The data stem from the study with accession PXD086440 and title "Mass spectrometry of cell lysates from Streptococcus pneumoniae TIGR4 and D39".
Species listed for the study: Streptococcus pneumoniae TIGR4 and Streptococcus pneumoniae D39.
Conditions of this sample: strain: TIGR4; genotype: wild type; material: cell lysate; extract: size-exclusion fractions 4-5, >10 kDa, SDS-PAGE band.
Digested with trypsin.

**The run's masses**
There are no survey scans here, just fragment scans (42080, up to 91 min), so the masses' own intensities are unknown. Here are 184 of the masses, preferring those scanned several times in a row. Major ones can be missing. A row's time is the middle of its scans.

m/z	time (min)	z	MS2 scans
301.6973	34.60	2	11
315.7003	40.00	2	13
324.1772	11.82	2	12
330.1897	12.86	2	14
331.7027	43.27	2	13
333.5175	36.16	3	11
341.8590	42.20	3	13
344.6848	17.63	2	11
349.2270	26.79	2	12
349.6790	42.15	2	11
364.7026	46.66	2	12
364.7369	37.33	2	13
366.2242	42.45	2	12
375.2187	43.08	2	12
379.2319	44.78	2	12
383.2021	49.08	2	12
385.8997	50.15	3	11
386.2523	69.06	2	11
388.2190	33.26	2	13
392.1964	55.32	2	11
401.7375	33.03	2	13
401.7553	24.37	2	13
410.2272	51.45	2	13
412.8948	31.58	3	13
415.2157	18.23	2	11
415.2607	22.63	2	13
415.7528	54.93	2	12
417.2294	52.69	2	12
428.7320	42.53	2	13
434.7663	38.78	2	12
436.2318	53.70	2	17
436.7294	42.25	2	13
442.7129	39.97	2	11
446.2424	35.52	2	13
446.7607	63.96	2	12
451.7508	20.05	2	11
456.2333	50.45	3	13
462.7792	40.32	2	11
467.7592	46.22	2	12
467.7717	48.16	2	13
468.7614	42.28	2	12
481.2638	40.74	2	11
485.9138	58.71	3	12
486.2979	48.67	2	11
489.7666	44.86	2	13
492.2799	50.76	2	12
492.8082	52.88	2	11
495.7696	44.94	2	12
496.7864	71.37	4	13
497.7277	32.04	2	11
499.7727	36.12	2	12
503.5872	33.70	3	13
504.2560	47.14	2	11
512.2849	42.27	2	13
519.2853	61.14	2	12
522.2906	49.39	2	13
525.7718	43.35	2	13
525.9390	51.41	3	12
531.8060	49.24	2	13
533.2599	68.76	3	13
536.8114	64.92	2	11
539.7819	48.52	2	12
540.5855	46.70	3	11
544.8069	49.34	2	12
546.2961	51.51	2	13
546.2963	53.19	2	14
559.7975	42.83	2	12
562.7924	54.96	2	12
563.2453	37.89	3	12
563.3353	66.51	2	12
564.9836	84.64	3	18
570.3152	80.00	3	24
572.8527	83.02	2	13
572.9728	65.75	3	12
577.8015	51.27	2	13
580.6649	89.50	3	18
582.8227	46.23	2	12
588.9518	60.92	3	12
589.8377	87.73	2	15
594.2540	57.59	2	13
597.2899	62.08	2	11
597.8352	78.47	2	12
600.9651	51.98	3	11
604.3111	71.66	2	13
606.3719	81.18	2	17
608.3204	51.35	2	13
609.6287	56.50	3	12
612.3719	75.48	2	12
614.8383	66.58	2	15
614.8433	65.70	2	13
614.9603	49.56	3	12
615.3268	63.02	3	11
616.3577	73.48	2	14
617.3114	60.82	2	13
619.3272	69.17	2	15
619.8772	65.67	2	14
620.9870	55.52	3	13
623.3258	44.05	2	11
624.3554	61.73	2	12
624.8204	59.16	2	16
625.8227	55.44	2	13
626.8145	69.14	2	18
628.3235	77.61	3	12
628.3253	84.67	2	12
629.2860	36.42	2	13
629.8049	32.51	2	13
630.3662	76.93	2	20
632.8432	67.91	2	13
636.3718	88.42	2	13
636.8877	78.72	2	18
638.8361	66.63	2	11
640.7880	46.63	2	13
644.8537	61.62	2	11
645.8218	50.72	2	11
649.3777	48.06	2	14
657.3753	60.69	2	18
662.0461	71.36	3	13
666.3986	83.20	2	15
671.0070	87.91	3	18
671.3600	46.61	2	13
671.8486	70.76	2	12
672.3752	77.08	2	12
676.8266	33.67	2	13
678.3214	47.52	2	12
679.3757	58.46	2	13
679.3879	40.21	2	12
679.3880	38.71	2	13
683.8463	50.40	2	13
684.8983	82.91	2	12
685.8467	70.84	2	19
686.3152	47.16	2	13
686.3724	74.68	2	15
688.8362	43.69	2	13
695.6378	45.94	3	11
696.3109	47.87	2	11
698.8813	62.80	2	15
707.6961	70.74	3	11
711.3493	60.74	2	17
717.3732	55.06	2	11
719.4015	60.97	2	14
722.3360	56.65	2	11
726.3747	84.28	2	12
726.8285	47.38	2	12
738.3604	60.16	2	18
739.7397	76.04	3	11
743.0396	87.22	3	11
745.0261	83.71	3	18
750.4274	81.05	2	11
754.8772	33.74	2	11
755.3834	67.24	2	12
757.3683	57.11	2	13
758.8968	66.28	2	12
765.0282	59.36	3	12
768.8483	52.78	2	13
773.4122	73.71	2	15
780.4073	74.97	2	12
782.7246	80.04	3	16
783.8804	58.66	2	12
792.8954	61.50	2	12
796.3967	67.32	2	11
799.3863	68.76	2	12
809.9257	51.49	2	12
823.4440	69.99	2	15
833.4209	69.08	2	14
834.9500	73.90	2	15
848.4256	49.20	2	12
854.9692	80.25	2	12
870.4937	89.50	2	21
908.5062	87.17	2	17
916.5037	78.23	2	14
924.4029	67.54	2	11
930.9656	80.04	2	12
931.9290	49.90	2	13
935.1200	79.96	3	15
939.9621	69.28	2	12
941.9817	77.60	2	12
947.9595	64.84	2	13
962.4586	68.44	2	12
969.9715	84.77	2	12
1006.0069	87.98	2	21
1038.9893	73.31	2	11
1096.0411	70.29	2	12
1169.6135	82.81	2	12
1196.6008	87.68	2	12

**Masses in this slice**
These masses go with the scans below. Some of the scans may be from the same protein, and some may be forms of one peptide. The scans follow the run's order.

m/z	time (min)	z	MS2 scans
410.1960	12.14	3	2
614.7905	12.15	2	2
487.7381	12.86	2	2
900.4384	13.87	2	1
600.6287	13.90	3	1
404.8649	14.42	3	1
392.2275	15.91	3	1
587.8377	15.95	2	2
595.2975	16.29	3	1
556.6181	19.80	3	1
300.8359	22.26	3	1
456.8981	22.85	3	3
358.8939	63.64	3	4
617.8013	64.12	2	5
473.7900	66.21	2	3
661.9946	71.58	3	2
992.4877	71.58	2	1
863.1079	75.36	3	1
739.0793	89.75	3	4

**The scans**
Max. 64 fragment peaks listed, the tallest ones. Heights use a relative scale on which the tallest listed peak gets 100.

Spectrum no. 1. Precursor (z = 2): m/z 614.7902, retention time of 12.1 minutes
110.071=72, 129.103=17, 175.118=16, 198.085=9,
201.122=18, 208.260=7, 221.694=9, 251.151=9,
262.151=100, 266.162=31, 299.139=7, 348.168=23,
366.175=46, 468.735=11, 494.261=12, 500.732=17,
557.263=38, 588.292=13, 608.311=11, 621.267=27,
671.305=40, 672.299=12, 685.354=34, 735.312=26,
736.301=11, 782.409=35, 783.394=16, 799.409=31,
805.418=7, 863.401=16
Peak labels:
175.118 y1
262.151 y2
621.267 y5
735.312 y6
863.401 y7
500.732 y8^2+
366.175 b3
608.311 b5
557.263 y5-64
671.305 y6-64
468.735 y8-64^2+
348.168 b3-18
201.122 a2
251.151 internal-IH
266.162 internal-HK
110.071 immonium H
Suggested sequence: DIHKNPM[Oxidation]DSR, 0.99
Protein: DNA-directed RNA polymerase subunit beta (rpoB, Q97NQ7)

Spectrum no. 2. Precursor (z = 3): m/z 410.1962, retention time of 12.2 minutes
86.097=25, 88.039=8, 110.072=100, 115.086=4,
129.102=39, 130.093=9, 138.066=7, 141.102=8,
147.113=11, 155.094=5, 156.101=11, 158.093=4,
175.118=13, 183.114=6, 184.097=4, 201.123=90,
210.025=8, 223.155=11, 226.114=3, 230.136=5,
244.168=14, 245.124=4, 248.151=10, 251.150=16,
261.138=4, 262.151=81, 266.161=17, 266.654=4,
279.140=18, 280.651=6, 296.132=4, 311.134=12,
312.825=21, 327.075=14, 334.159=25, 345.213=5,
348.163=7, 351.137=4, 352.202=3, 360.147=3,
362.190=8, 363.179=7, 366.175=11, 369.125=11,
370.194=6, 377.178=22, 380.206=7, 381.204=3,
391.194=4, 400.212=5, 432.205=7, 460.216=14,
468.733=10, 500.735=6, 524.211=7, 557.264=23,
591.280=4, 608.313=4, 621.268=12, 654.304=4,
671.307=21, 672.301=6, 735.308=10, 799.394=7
The same neutral mass as scan 1, at another charge and at about the same time. Recurring here: scan 1's b3, b5, y1, y2, y5, y6 and y8^2+.
Peak labels:
175.118 y1
262.151 y2
377.178 y3
524.211 y4
621.268 y5
311.134 y5^2+
735.308 y6
432.205 y7^2+
500.735 y8^2+
334.159 y8^3+
366.175 b3
608.313 b5
158.093 y1-17
245.124 y2-17
360.147 y3-17
460.216 y4-64
557.264 y5-64
671.307 y6-64
468.733 y8-64^2+
348.163 b3-18
591.280 b5-17
88.039 a1
201.123 a2
223.155 internal-IH-28
251.150 internal-IH
266.161 internal-HK
380.206 internal-HKN
86.097 immonium L/I
110.072 immonium H
Suggested sequence: DIHKNPM[Oxidation]DSR, 0.99
Protein: DNA-directed RNA polymerase subunit beta (rpoB, Q97NQ7)

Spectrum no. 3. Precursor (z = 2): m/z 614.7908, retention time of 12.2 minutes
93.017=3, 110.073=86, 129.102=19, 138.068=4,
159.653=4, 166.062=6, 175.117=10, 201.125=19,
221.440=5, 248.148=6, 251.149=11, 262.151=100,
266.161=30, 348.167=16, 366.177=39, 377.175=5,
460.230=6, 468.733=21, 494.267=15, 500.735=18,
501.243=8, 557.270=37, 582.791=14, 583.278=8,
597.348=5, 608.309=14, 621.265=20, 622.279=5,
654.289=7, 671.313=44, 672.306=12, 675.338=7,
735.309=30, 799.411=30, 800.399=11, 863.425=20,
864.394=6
Same neutral mass as scan 2, in a different charge state and at about the same time. Shared peaks include that scan's b3, b5, y1, y2, y3, y5, y6 and y8^2+.
Peak labels:
175.117 y1
262.151 y2
377.175 y3
621.265 y5
735.309 y6
500.735 y8^2+
557.270 y9^2+
366.177 b3
494.267 b4
608.309 b5
468.733 y8-64^2+
348.167 b3-18
201.125 a2
582.791 precursor-64^2+
251.149 internal-IH
266.161 internal-HK
110.073 immonium H
Suggested sequence: DIHKNPM[Oxidation]DSR, 0.99
Protein: DNA-directed RNA polymerase subunit beta (rpoB, Q97NQ7)

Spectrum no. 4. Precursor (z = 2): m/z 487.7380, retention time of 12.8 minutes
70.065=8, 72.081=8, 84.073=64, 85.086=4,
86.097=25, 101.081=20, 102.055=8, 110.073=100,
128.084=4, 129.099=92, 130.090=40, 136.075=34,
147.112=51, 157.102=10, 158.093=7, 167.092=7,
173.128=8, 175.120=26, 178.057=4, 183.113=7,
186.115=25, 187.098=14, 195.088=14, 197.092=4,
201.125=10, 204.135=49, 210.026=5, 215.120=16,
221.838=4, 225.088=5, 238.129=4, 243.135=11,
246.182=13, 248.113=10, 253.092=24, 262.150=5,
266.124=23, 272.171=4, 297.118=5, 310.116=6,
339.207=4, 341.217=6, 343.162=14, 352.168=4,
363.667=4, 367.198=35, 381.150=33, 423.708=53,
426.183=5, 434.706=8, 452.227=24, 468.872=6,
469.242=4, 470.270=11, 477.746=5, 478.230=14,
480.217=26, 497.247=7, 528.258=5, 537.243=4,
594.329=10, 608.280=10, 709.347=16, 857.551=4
Peak labels:
147.112 y1
204.135 y2
367.198 y3
594.329 y5
709.347 y6
423.708 y7^2+
452.227 y8^2+
266.124 b3
381.150 b4
480.217 b5
608.280 b6
478.230 y4-17
248.113 b3-18
238.129 a3
167.092 internal-GH-28
195.088 internal-GH
253.092 internal-HD
310.116 internal-GHD
343.162 internal-DVQ
72.081 immonium V
110.073 immonium H
136.075 immonium Y
Suggested sequence: AGHDVQYGK, 0.99
Protein: DNA-directed RNA polymerase subunit beta (rpoB, Q97NQ7)

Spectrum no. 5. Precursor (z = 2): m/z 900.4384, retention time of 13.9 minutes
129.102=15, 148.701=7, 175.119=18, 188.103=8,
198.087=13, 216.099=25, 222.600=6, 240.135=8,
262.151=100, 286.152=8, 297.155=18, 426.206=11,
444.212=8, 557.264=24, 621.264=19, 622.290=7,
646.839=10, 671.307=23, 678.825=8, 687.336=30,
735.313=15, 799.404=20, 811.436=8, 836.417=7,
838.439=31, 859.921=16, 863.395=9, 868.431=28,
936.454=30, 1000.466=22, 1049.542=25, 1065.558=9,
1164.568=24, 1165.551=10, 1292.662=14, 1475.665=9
Against scan 3, this peptide measures about 571.30 Da heavier. Shared peaks include that scan's y1, y2, y5 and y6. Moved by the same mass: that scan's b4 to 1065.558 (b9 here).
Peak labels:
175.119 y1
262.151 y2
621.264 y5
735.313 y6
863.395 y7
1000.466 y8
678.825 y11^2+
216.099 b2
444.212 b4
687.336 b6
1065.558 b9
557.264 y5-64
671.307 y6-64
799.404 y7-64
646.839 y11-64^2+
198.087 b2-18
297.155 b3-18
426.206 b4-18
188.103 a2
Suggested sequence: NTVEKDIHKNPM[Oxidation]DSR, 0.99
Protein: DNA-directed RNA polymerase subunit beta (rpoB, Q97NQ7)

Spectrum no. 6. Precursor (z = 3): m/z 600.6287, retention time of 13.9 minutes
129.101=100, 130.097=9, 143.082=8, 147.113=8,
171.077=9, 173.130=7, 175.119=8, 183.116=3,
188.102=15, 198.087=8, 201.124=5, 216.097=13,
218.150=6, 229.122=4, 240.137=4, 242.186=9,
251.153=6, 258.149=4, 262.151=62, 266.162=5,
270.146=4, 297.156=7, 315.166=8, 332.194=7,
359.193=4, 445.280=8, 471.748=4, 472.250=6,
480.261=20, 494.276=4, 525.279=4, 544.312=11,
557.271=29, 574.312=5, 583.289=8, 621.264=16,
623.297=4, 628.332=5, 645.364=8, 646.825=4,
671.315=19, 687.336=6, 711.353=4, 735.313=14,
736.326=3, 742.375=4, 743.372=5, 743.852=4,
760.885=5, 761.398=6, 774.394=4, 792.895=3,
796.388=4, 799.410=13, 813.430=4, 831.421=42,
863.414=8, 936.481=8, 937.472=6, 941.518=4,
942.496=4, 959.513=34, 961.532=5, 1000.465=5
Same neutral mass as scan 5, at another charge and at about the same time. The peaks in common include scan 5's b2, b6, y1, y2, y5, y6, y7 and y8.
Peak labels:
175.119 y1
262.151 y2
621.264 y5
735.313 y6
863.414 y7
1000.465 y8
557.271 y9^2+
743.372 y12^2+
792.895 y13^2+
216.097 b2
315.166 b3
687.336 b6
937.472 b8
671.315 y6-64
799.410 y7-64
525.279 y9-64^2+
198.087 b2-18
297.156 b3-18
188.102 a2
494.276 internal-KDIH
Suggested sequence: NTVEKDIHKNPM[Oxidation]DSR, 0.99
Protein: DNA-directed RNA polymerase subunit beta (rpoB, Q97NQ7)
Apparently also in the isolation window: LKKGEAELNAK (2+), giving y1 147.113, y2 218.150, b2 242.186, y3 332.194, y4 445.280, y8 831.421, y9 959.513

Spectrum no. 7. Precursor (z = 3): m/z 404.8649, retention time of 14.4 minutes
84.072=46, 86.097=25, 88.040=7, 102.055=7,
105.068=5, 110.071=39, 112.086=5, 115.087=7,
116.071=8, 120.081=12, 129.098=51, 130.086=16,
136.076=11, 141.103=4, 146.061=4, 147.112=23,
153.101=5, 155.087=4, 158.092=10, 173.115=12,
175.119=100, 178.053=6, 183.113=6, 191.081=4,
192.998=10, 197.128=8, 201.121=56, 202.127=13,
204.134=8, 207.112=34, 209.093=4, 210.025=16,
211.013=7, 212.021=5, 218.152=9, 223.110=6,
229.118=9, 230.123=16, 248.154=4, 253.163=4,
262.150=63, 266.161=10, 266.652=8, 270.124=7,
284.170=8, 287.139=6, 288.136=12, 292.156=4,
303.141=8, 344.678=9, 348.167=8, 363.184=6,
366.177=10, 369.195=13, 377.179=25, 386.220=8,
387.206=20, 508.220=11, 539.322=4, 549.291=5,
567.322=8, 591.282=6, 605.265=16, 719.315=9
Against scan 1, this peptide measures about 15.99 Da lighter. Recurring here: that scan's b3, y1 and y2. Moved by the same mass: scan 1's y5 to 605.265, y6 to 719.315.
Peak labels:
175.119 y1
262.150 y2
377.179 y3
508.220 y4
605.265 y5
303.141 y5^2+
719.315 y6
549.291 y9^2+
229.118 b2
366.177 b3
158.092 y1-17
348.167 b3-18
591.282 b5-17
344.678 b6-17^2+
88.040 a1
201.121 a2
266.161 internal-HK
86.097 immonium L/I
110.071 immonium H
112.086 immonium R-17
202.127 a2 isotope
Suggested sequence: DIHKNPMDSR, 0.99
Protein: DNA-directed RNA polymerase subunit beta (rpoB, Q97NQ7)

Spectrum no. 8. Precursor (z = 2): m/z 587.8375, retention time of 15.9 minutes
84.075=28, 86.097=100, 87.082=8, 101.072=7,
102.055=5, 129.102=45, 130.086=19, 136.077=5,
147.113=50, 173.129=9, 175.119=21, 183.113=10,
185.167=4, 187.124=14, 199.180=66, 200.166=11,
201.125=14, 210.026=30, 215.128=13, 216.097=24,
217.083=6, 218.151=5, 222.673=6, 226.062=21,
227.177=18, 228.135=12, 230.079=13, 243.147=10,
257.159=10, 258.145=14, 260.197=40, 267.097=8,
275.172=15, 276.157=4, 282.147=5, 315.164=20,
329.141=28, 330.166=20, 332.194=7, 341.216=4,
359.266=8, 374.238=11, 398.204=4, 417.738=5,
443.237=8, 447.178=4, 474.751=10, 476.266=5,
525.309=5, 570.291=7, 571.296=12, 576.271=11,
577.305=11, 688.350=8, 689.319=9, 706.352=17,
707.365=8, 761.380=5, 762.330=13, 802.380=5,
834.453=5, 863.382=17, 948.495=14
Peak labels:
147.113 y1
260.197 y2
476.266 y4
706.352 y6
834.453 y7
417.738 y7^2+
948.495 y8
474.751 y8^2+
227.177 b2
341.216 b3
129.102 y1-18
130.086 y1-17
688.350 y6-18
199.180 a2
330.166 internal-SEI
86.097 immonium L/I
102.055 immonium E
Suggested sequence: LINKETSEIK, 0.99
Protein: DNA-directed RNA polymerase subunit beta (rpoB, Q97NQ7)

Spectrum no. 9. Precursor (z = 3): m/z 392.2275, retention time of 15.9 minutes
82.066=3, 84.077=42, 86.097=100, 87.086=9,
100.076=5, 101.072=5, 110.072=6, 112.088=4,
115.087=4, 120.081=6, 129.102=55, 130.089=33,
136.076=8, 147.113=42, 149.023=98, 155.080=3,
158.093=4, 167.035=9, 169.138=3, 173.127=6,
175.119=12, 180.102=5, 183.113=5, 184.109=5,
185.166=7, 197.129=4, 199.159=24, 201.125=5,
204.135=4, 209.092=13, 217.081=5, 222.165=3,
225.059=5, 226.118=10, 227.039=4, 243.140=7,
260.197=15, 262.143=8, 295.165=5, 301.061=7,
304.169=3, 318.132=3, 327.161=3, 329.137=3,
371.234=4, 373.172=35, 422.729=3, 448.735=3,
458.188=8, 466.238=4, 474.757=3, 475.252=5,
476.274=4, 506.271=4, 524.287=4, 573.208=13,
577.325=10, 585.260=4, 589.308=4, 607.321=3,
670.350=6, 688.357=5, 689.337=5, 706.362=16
Same neutral mass as scan 8, at another charge and at about the same time. Recurring here: scan 8's y1, y2, y4, y6 and y8^2+.
Peak labels:
147.113 y1
260.197 y2
476.274 y4
577.325 y5
706.362 y6
474.757 y8^2+
129.102 y1-18
371.234 y3-18
688.357 y6-18
689.337 y6-17
466.238 y8-17^2+
506.271 b9-17^2+
318.132 internal-ETS
86.097 immonium L/I
Suggested sequence: LINKETSEIK, 0.99
Protein: DNA-directed RNA polymerase subunit beta (rpoB, Q97NQ7)

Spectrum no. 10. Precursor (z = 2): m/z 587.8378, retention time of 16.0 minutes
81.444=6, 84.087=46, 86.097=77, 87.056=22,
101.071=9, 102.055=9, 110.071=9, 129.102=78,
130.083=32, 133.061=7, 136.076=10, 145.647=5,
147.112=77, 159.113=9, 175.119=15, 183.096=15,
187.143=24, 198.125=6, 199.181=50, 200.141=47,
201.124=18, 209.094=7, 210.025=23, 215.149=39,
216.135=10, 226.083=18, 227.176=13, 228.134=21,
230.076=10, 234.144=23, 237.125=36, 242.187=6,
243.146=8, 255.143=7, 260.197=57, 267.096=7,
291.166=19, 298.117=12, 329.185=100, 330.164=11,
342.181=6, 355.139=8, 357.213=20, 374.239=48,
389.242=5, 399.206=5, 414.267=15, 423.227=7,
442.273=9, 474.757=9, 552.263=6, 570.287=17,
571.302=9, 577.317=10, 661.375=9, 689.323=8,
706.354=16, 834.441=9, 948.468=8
Same neutral mass as scan 9, at another charge and at about the same time. The peaks in common include that scan's y1, y2, y5, y6 and y8^2+.
Peak labels:
147.112 y1
260.197 y2
389.242 y3
577.317 y5
706.354 y6
834.441 y7
474.757 y8^2+
227.176 b2
129.102 y1-18
242.187 y2-18
689.323 y6-17
291.166 b5-17^2+
199.181 a2
330.164 internal-SEI
86.097 immonium L/I
87.056 immonium N
102.055 immonium E
Suggested sequence: LINKETSEIK, 0.99
Protein: DNA-directed RNA polymerase subunit beta (rpoB, Q97NQ7)

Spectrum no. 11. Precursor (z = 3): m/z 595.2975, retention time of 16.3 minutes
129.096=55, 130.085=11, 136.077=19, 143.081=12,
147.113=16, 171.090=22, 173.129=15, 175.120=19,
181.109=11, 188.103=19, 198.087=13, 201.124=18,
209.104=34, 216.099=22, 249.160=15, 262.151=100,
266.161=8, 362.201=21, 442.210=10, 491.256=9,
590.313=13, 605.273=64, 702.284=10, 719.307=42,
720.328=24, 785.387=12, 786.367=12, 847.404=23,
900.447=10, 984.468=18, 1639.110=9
Relative to scan 5, this peptide measures about 15.99 Da lighter. Shared peaks include that scan's b2, y1 and y2. Moved by the same mass: that scan's y5 to 605.273, y6 to 719.307, y7 to 847.404, y8 to 984.468.
Peak labels:
175.120 y1
262.151 y2
605.273 y5
719.307 y6
847.404 y7
984.468 y8
216.099 b2
590.313 b10^2+
702.284 y6-17
198.087 b2-18
188.103 a2
173.129 internal-TV-28
201.124 internal-TV
266.161 internal-HK
Suggested sequence: NTVEKDIHKNPMDSR, 0.99
Protein: DNA-directed RNA polymerase subunit beta (rpoB, Q97NQ7)

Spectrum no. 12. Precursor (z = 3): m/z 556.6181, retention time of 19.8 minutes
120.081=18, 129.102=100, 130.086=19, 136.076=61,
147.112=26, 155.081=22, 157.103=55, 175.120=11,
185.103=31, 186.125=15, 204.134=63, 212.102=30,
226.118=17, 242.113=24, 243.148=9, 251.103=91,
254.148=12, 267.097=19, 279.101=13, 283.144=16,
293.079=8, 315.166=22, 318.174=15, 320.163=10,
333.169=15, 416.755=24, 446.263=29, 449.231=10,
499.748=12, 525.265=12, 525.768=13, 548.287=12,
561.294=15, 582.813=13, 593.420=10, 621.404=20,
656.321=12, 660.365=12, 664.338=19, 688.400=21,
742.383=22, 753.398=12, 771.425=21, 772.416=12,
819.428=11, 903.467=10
Peak labels:
147.112 y1
204.134 y2
318.174 y3
561.294 y5
660.365 y6
582.813 y10^2+
664.338 y11^2+
742.383 y13^2+
242.113 b3
129.102 y1-18
130.086 y1-17
186.125 y2-18
771.425 y7-17
254.148 internal-PGV
120.081 immonium F
136.076 immonium Y
Suggested sequence: SPGVYFNDKVDKNGK, 0.99
Protein: DNA-directed RNA polymerase subunit beta (rpoB, Q97NQ7)

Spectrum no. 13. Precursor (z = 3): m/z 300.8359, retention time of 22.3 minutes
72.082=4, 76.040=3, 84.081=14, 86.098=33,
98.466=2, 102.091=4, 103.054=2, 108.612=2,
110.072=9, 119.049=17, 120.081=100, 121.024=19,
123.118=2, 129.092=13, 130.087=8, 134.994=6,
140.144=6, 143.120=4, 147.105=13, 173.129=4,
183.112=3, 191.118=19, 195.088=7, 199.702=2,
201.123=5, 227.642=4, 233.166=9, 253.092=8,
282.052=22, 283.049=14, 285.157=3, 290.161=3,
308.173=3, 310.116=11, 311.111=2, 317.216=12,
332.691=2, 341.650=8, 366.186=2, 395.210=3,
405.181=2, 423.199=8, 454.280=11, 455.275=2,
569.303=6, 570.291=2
Peak labels:
317.216 y3
454.280 y4
227.642 y4^2+
569.303 y5
285.157 y5^2+
130.087 y1-17
332.691 y6-18^2+
191.118 a2
195.088 internal-HG
253.092 internal-DH
308.173 internal-HGL
310.116 internal-DHG
423.199 internal-LDHG
84.081 immonium K-17
86.098 immonium L/I
110.072 immonium H
120.081 immonium F
Suggested sequence: AFLDHGLK, 0.90
Protein: DNA-directed RNA polymerase subunit beta (rpoB, Q97NQ7)

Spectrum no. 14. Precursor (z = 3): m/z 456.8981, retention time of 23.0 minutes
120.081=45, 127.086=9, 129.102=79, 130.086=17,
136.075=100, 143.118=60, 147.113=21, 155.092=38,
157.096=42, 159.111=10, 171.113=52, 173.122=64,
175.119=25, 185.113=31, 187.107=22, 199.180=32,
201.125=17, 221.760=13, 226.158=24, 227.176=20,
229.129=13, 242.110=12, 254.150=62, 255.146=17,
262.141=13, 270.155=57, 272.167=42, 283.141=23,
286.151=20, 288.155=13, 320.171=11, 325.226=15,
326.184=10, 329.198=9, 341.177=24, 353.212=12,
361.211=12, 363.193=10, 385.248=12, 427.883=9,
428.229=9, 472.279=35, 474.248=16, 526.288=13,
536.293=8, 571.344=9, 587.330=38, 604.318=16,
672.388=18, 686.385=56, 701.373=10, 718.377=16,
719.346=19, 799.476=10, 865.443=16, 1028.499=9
Against scan 12, this peptide measures about 299.16 Da lighter. Recurring here: scan 12's b3 and y1. Moved by the same mass: scan 12's y5 to 262.141 (y2 here), y6 to 361.211 (y3 here).
Peak labels:
147.113 y1
262.141 y2
361.211 y3
604.318 y5
718.377 y6
865.443 y7
1028.499 y8
242.110 b3
341.177 b4
129.102 y1-18
130.086 y1-17
472.279 y4-17
157.096 a2
254.150 internal-PGV
120.081 immonium F
136.075 immonium Y
Suggested sequence: SPGVYFNDKVDK, 0.99
Protein: DNA-directed RNA polymerase subunit beta (rpoB, Q97NQ7)

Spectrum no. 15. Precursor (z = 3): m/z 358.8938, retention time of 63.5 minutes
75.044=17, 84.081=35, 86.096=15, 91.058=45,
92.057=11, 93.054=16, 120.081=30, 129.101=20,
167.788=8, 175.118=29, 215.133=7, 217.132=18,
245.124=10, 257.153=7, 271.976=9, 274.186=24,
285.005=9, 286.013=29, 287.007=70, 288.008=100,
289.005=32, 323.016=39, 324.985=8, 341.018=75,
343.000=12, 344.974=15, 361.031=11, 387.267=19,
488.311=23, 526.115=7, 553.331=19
Peak labels:
175.118 y1
274.186 y2
387.267 y3
488.311 y4
84.081 immonium K-17
86.096 immonium L/I
120.081 immonium F
Suggested sequence: KIPFTTLVR, 0.99
Protein: DNA-directed RNA polymerase subunit beta (rpoB, Q97NQ7)

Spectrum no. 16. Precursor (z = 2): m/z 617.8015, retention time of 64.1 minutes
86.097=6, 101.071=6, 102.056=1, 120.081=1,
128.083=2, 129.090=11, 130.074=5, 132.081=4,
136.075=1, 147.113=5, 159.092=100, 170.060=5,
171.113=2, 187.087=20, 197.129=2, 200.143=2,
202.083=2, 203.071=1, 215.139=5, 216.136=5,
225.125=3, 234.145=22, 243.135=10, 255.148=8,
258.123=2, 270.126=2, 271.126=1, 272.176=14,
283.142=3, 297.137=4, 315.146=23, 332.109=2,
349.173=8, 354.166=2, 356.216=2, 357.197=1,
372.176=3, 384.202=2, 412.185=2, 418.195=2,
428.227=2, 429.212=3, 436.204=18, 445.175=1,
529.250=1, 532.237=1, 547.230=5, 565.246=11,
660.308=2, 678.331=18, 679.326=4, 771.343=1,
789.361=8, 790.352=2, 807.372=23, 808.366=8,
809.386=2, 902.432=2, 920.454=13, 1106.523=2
Peak labels:
147.113 y1
234.145 y2
349.173 y3
436.204 y4
565.246 y5
678.331 y6
807.372 y7
920.454 y8
315.146 b3
428.227 b4
216.136 y2-18
418.195 y4-18
789.361 y7-18
790.352 y7-17
297.137 b3-18
101.071 a2
215.139 internal-LE-28
225.125 internal-LE-18
243.135 internal-LE
258.123 internal-AW
332.109 internal-ESD
354.166 internal-ELE-18
356.216 internal-LEL
372.176 internal-ELE
429.212 internal-WLE
86.097 immonium L/I
102.056 immonium E
159.092 immonium W
Suggested sequence: GAWLELESDSK, 0.99
Protein: DNA-directed RNA polymerase subunit beta (rpoB, Q97NQ7)

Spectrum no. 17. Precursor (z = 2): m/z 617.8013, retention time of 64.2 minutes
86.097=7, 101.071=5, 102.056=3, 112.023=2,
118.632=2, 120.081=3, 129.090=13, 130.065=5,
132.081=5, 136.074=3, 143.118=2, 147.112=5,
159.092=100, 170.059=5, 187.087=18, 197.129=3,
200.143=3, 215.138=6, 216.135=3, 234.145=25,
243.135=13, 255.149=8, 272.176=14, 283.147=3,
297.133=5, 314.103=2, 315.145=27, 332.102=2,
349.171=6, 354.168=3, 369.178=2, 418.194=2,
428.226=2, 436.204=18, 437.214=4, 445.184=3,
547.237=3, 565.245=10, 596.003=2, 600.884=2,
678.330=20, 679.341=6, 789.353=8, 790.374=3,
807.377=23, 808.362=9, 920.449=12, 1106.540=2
The same precursor as scan 16 and at about the same time. Recurring here: that scan's y1, y2, y3, y4, y5, y6, y7 and y8.
Peak labels:
147.112 y1
234.145 y2
349.171 y3
436.204 y4
565.245 y5
678.330 y6
807.377 y7
920.449 y8
1106.540 y9
315.145 b3
428.226 b4
216.135 y2-18
418.194 y4-18
547.237 y5-18
789.353 y7-18
297.133 b3-18
101.071 a2
215.138 internal-LE-28
243.135 internal-LE
86.097 immonium L/I
102.056 immonium E
159.092 immonium W
Suggested sequence: GAWLELESDSK, 0.99
Protein: DNA-directed RNA polymerase subunit beta (rpoB, Q97NQ7)

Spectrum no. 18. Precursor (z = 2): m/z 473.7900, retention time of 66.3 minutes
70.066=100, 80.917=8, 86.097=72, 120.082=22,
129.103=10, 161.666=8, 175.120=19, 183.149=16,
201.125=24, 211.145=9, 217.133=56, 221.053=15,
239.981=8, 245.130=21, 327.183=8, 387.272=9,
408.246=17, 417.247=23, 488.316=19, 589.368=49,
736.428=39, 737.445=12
Compared with scan 15, the neutral mass is about 128.09 Da lighter. Recurring here: that scan's y1, y3 and y4.
Peak labels:
175.120 y1
387.272 y3
488.316 y4
589.368 y5
736.428 y6
417.247 y7^2+
211.145 b2
408.246 y7-18^2+
183.149 a2
217.133 internal-PF-28
245.130 internal-PF
70.066 immonium P
86.097 immonium L/I
120.082 immonium F
Suggested sequence: IPFTTLVR, 0.99
Protein: DNA-directed RNA polymerase subunit beta (rpoB, Q97NQ7)

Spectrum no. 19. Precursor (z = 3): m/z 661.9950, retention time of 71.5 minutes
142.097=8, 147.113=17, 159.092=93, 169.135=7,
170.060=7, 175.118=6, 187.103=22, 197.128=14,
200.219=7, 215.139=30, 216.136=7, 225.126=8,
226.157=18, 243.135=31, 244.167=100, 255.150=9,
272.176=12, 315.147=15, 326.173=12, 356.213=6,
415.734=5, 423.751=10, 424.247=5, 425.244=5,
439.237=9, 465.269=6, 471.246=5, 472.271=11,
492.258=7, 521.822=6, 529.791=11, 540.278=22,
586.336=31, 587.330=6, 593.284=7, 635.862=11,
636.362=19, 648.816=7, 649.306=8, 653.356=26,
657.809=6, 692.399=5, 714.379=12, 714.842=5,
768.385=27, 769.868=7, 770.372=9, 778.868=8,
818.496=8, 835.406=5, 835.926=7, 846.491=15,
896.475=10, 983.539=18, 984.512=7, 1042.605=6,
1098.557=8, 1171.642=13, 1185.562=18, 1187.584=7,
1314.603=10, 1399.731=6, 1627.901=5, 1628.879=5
Against scan 16, the neutral mass is about 749.37 Da heavier. Shared peaks include that scan's b3. Moved by the same mass: scan 16's y1 to 896.475 (y7 here), y4 to 1185.562 (y10 here), y5 to 1314.603 (y11 here).
Peak labels:
175.118 y1
540.278 y4
653.356 y5
768.385 y6
896.475 y7
492.258 y8^2+
1185.562 y10
593.284 y10^2+
1314.603 y11
657.809 y11^2+
778.868 y13^2+
835.406 y14^2+
315.147 b3
649.306 y11-17^2+
769.868 y13-18^2+
356.213 internal-LEL
159.092 immonium W
770.372 y13-18^2+ isotope
Suggested sequence: GAWLELESDSKDITYTR, 0.99
Protein: DNA-directed RNA polymerase subunit beta (rpoB, Q97NQ7)
Apparently also in the isolation window: ITQHRPLPVEVLELDPK (3+), giving y1 147.113, b2 215.139, y4 472.271, b7 846.491, b9 1042.605, b10 1171.642

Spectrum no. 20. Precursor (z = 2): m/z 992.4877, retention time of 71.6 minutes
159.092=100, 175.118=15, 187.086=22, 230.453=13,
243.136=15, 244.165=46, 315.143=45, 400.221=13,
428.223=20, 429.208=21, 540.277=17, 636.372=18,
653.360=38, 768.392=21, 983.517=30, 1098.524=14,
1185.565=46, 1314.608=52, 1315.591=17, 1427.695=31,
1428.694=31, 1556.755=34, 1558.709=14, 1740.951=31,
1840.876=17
Same neutral mass as scan 19, at another charge and at about the same time. Shared peaks include scan 19's b3, y1, y4, y5, y6, y10 and y11.
Peak labels:
175.118 y1
540.277 y4
653.360 y5
768.392 y6
983.517 y8
1098.524 y9
1185.565 y10
1314.608 y11
1427.695 y12
1556.755 y13
315.143 b3
428.223 b4
159.092 immonium W
1428.694 y12 isotope
Suggested sequence: GAWLELESDSKDITYTR, 0.99
Protein: DNA-directed RNA polymerase subunit beta (rpoB, Q97NQ7)

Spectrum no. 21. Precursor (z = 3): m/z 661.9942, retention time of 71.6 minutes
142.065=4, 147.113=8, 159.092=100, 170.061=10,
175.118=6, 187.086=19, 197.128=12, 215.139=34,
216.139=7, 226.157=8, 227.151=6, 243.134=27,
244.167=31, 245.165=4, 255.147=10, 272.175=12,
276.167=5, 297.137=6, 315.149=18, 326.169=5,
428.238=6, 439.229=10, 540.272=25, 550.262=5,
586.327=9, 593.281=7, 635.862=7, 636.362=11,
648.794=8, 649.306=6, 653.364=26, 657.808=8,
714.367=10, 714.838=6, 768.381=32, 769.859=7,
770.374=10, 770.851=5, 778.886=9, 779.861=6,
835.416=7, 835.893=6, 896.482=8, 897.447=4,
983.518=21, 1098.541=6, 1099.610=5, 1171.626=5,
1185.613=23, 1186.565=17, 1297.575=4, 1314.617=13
Same neutral mass as scan 20, at another charge and at about the same time. Shared peaks include scan 20's b3, y1, y4, y5, y6, y8, y9 and y11.
Peak labels:
175.118 y1
276.167 y2
439.229 y3
540.272 y4
653.364 y5
768.381 y6
896.482 y7
983.518 y8
1098.541 y9
593.281 y10^2+
1314.617 y11
657.808 y11^2+
714.367 y12^2+
778.886 y13^2+
835.416 y14^2+
315.149 b3
1297.575 y11-17
649.306 y11-17^2+
769.859 y13-18^2+
770.374 y13-17^2+
297.137 b3-18
197.128 internal-IT-18
215.139 internal-IT
243.134 internal-LE
159.092 immonium W
Suggested sequence: GAWLELESDSKDITYTR, 0.99
Protein: DNA-directed RNA polymerase subunit beta (rpoB, Q97NQ7)

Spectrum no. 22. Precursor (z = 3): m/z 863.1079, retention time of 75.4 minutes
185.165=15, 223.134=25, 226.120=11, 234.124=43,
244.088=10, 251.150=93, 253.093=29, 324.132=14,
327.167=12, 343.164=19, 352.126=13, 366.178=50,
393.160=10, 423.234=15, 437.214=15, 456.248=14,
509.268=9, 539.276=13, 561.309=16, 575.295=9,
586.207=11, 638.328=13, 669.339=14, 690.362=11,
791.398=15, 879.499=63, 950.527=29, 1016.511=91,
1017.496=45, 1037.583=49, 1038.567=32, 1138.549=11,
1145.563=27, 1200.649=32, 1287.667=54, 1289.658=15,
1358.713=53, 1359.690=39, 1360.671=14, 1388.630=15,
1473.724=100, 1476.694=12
Peak labels:
423.234 y3
879.499 y7
950.527 y8
1037.583 y9
1200.649 y10
1287.667 y11
1358.713 y12
1473.724 y13
366.178 internal-IHD
437.214 internal-IHDA
Suggested sequence: YTLEEARIHDASYSAPIFVTFR at M+1, 0.90; else VLDGAVTVLDSQSGVEPQTETVWR at M+1, 0.05
The evidence is split between these peptides.
Protein: DNA-directed RNA polymerase subunit beta (rpoB, Q97NQ7)

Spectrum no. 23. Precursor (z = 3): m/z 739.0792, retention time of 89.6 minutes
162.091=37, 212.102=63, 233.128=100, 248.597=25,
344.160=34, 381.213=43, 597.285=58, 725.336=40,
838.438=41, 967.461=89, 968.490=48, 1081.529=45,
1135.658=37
Peak labels:
381.213 y3
597.285 y5
725.336 y6
838.438 y7
967.461 y8
1135.658 b10
212.102 internal-PN
Suggested sequence: IKEVLDLPNLIEIQTDSFK, 0.90
Protein: DNA-directed RNA polymerase subunit beta (rpoB, Q97NQ7)

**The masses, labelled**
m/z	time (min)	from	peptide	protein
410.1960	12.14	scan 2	DIHKNPM[Oxidation]DSR	rpoB
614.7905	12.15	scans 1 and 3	DIHKNPM[Oxidation]DSR	rpoB
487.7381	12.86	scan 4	AGHDVQYGK	rpoB
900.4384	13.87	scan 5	NTVEKDIHKNPM[Oxidation]DSR	rpoB
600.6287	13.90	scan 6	NTVEKDIHKNPM[Oxidation]DSR	rpoB
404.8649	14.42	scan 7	DIHKNPMDSR	rpoB
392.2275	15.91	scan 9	LINKETSEIK	rpoB
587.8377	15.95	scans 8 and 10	LINKETSEIK	rpoB
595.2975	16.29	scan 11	NTVEKDIHKNPMDSR	rpoB
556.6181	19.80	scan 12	SPGVYFNDKVDKNGK	rpoB
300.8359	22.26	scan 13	AFLDHGLK	rpoB
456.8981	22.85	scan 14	SPGVYFNDKVDK	rpoB
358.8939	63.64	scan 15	KIPFTTLVR	rpoB
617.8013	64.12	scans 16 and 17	GAWLELESDSK	rpoB
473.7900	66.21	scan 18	IPFTTLVR	rpoB
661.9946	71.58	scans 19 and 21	GAWLELESDSKDITYTR	rpoB
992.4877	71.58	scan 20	GAWLELESDSKDITYTR	rpoB
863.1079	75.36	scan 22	YTLEEARIHDASYSAPIFVTFR at M+1	rpoB
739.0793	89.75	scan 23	IKEVLDLPNLIEIQTDSFK	rpoB

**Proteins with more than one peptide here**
- Scans 1, 2, 3, 4, 5, 6, 7, 8, 9, 10, 11, 12, 13, 14, 15, 16, 17, 18, 19, 20, 21, 22 and 23: 13 peptides of DNA-directed RNA polymerase subunit beta (rpoB, Q97NQ7). These scans cover residues 2-10, 20-46, 76-107, 141-155, 167-183, 189-197 and 219-233 of its 1203 residues.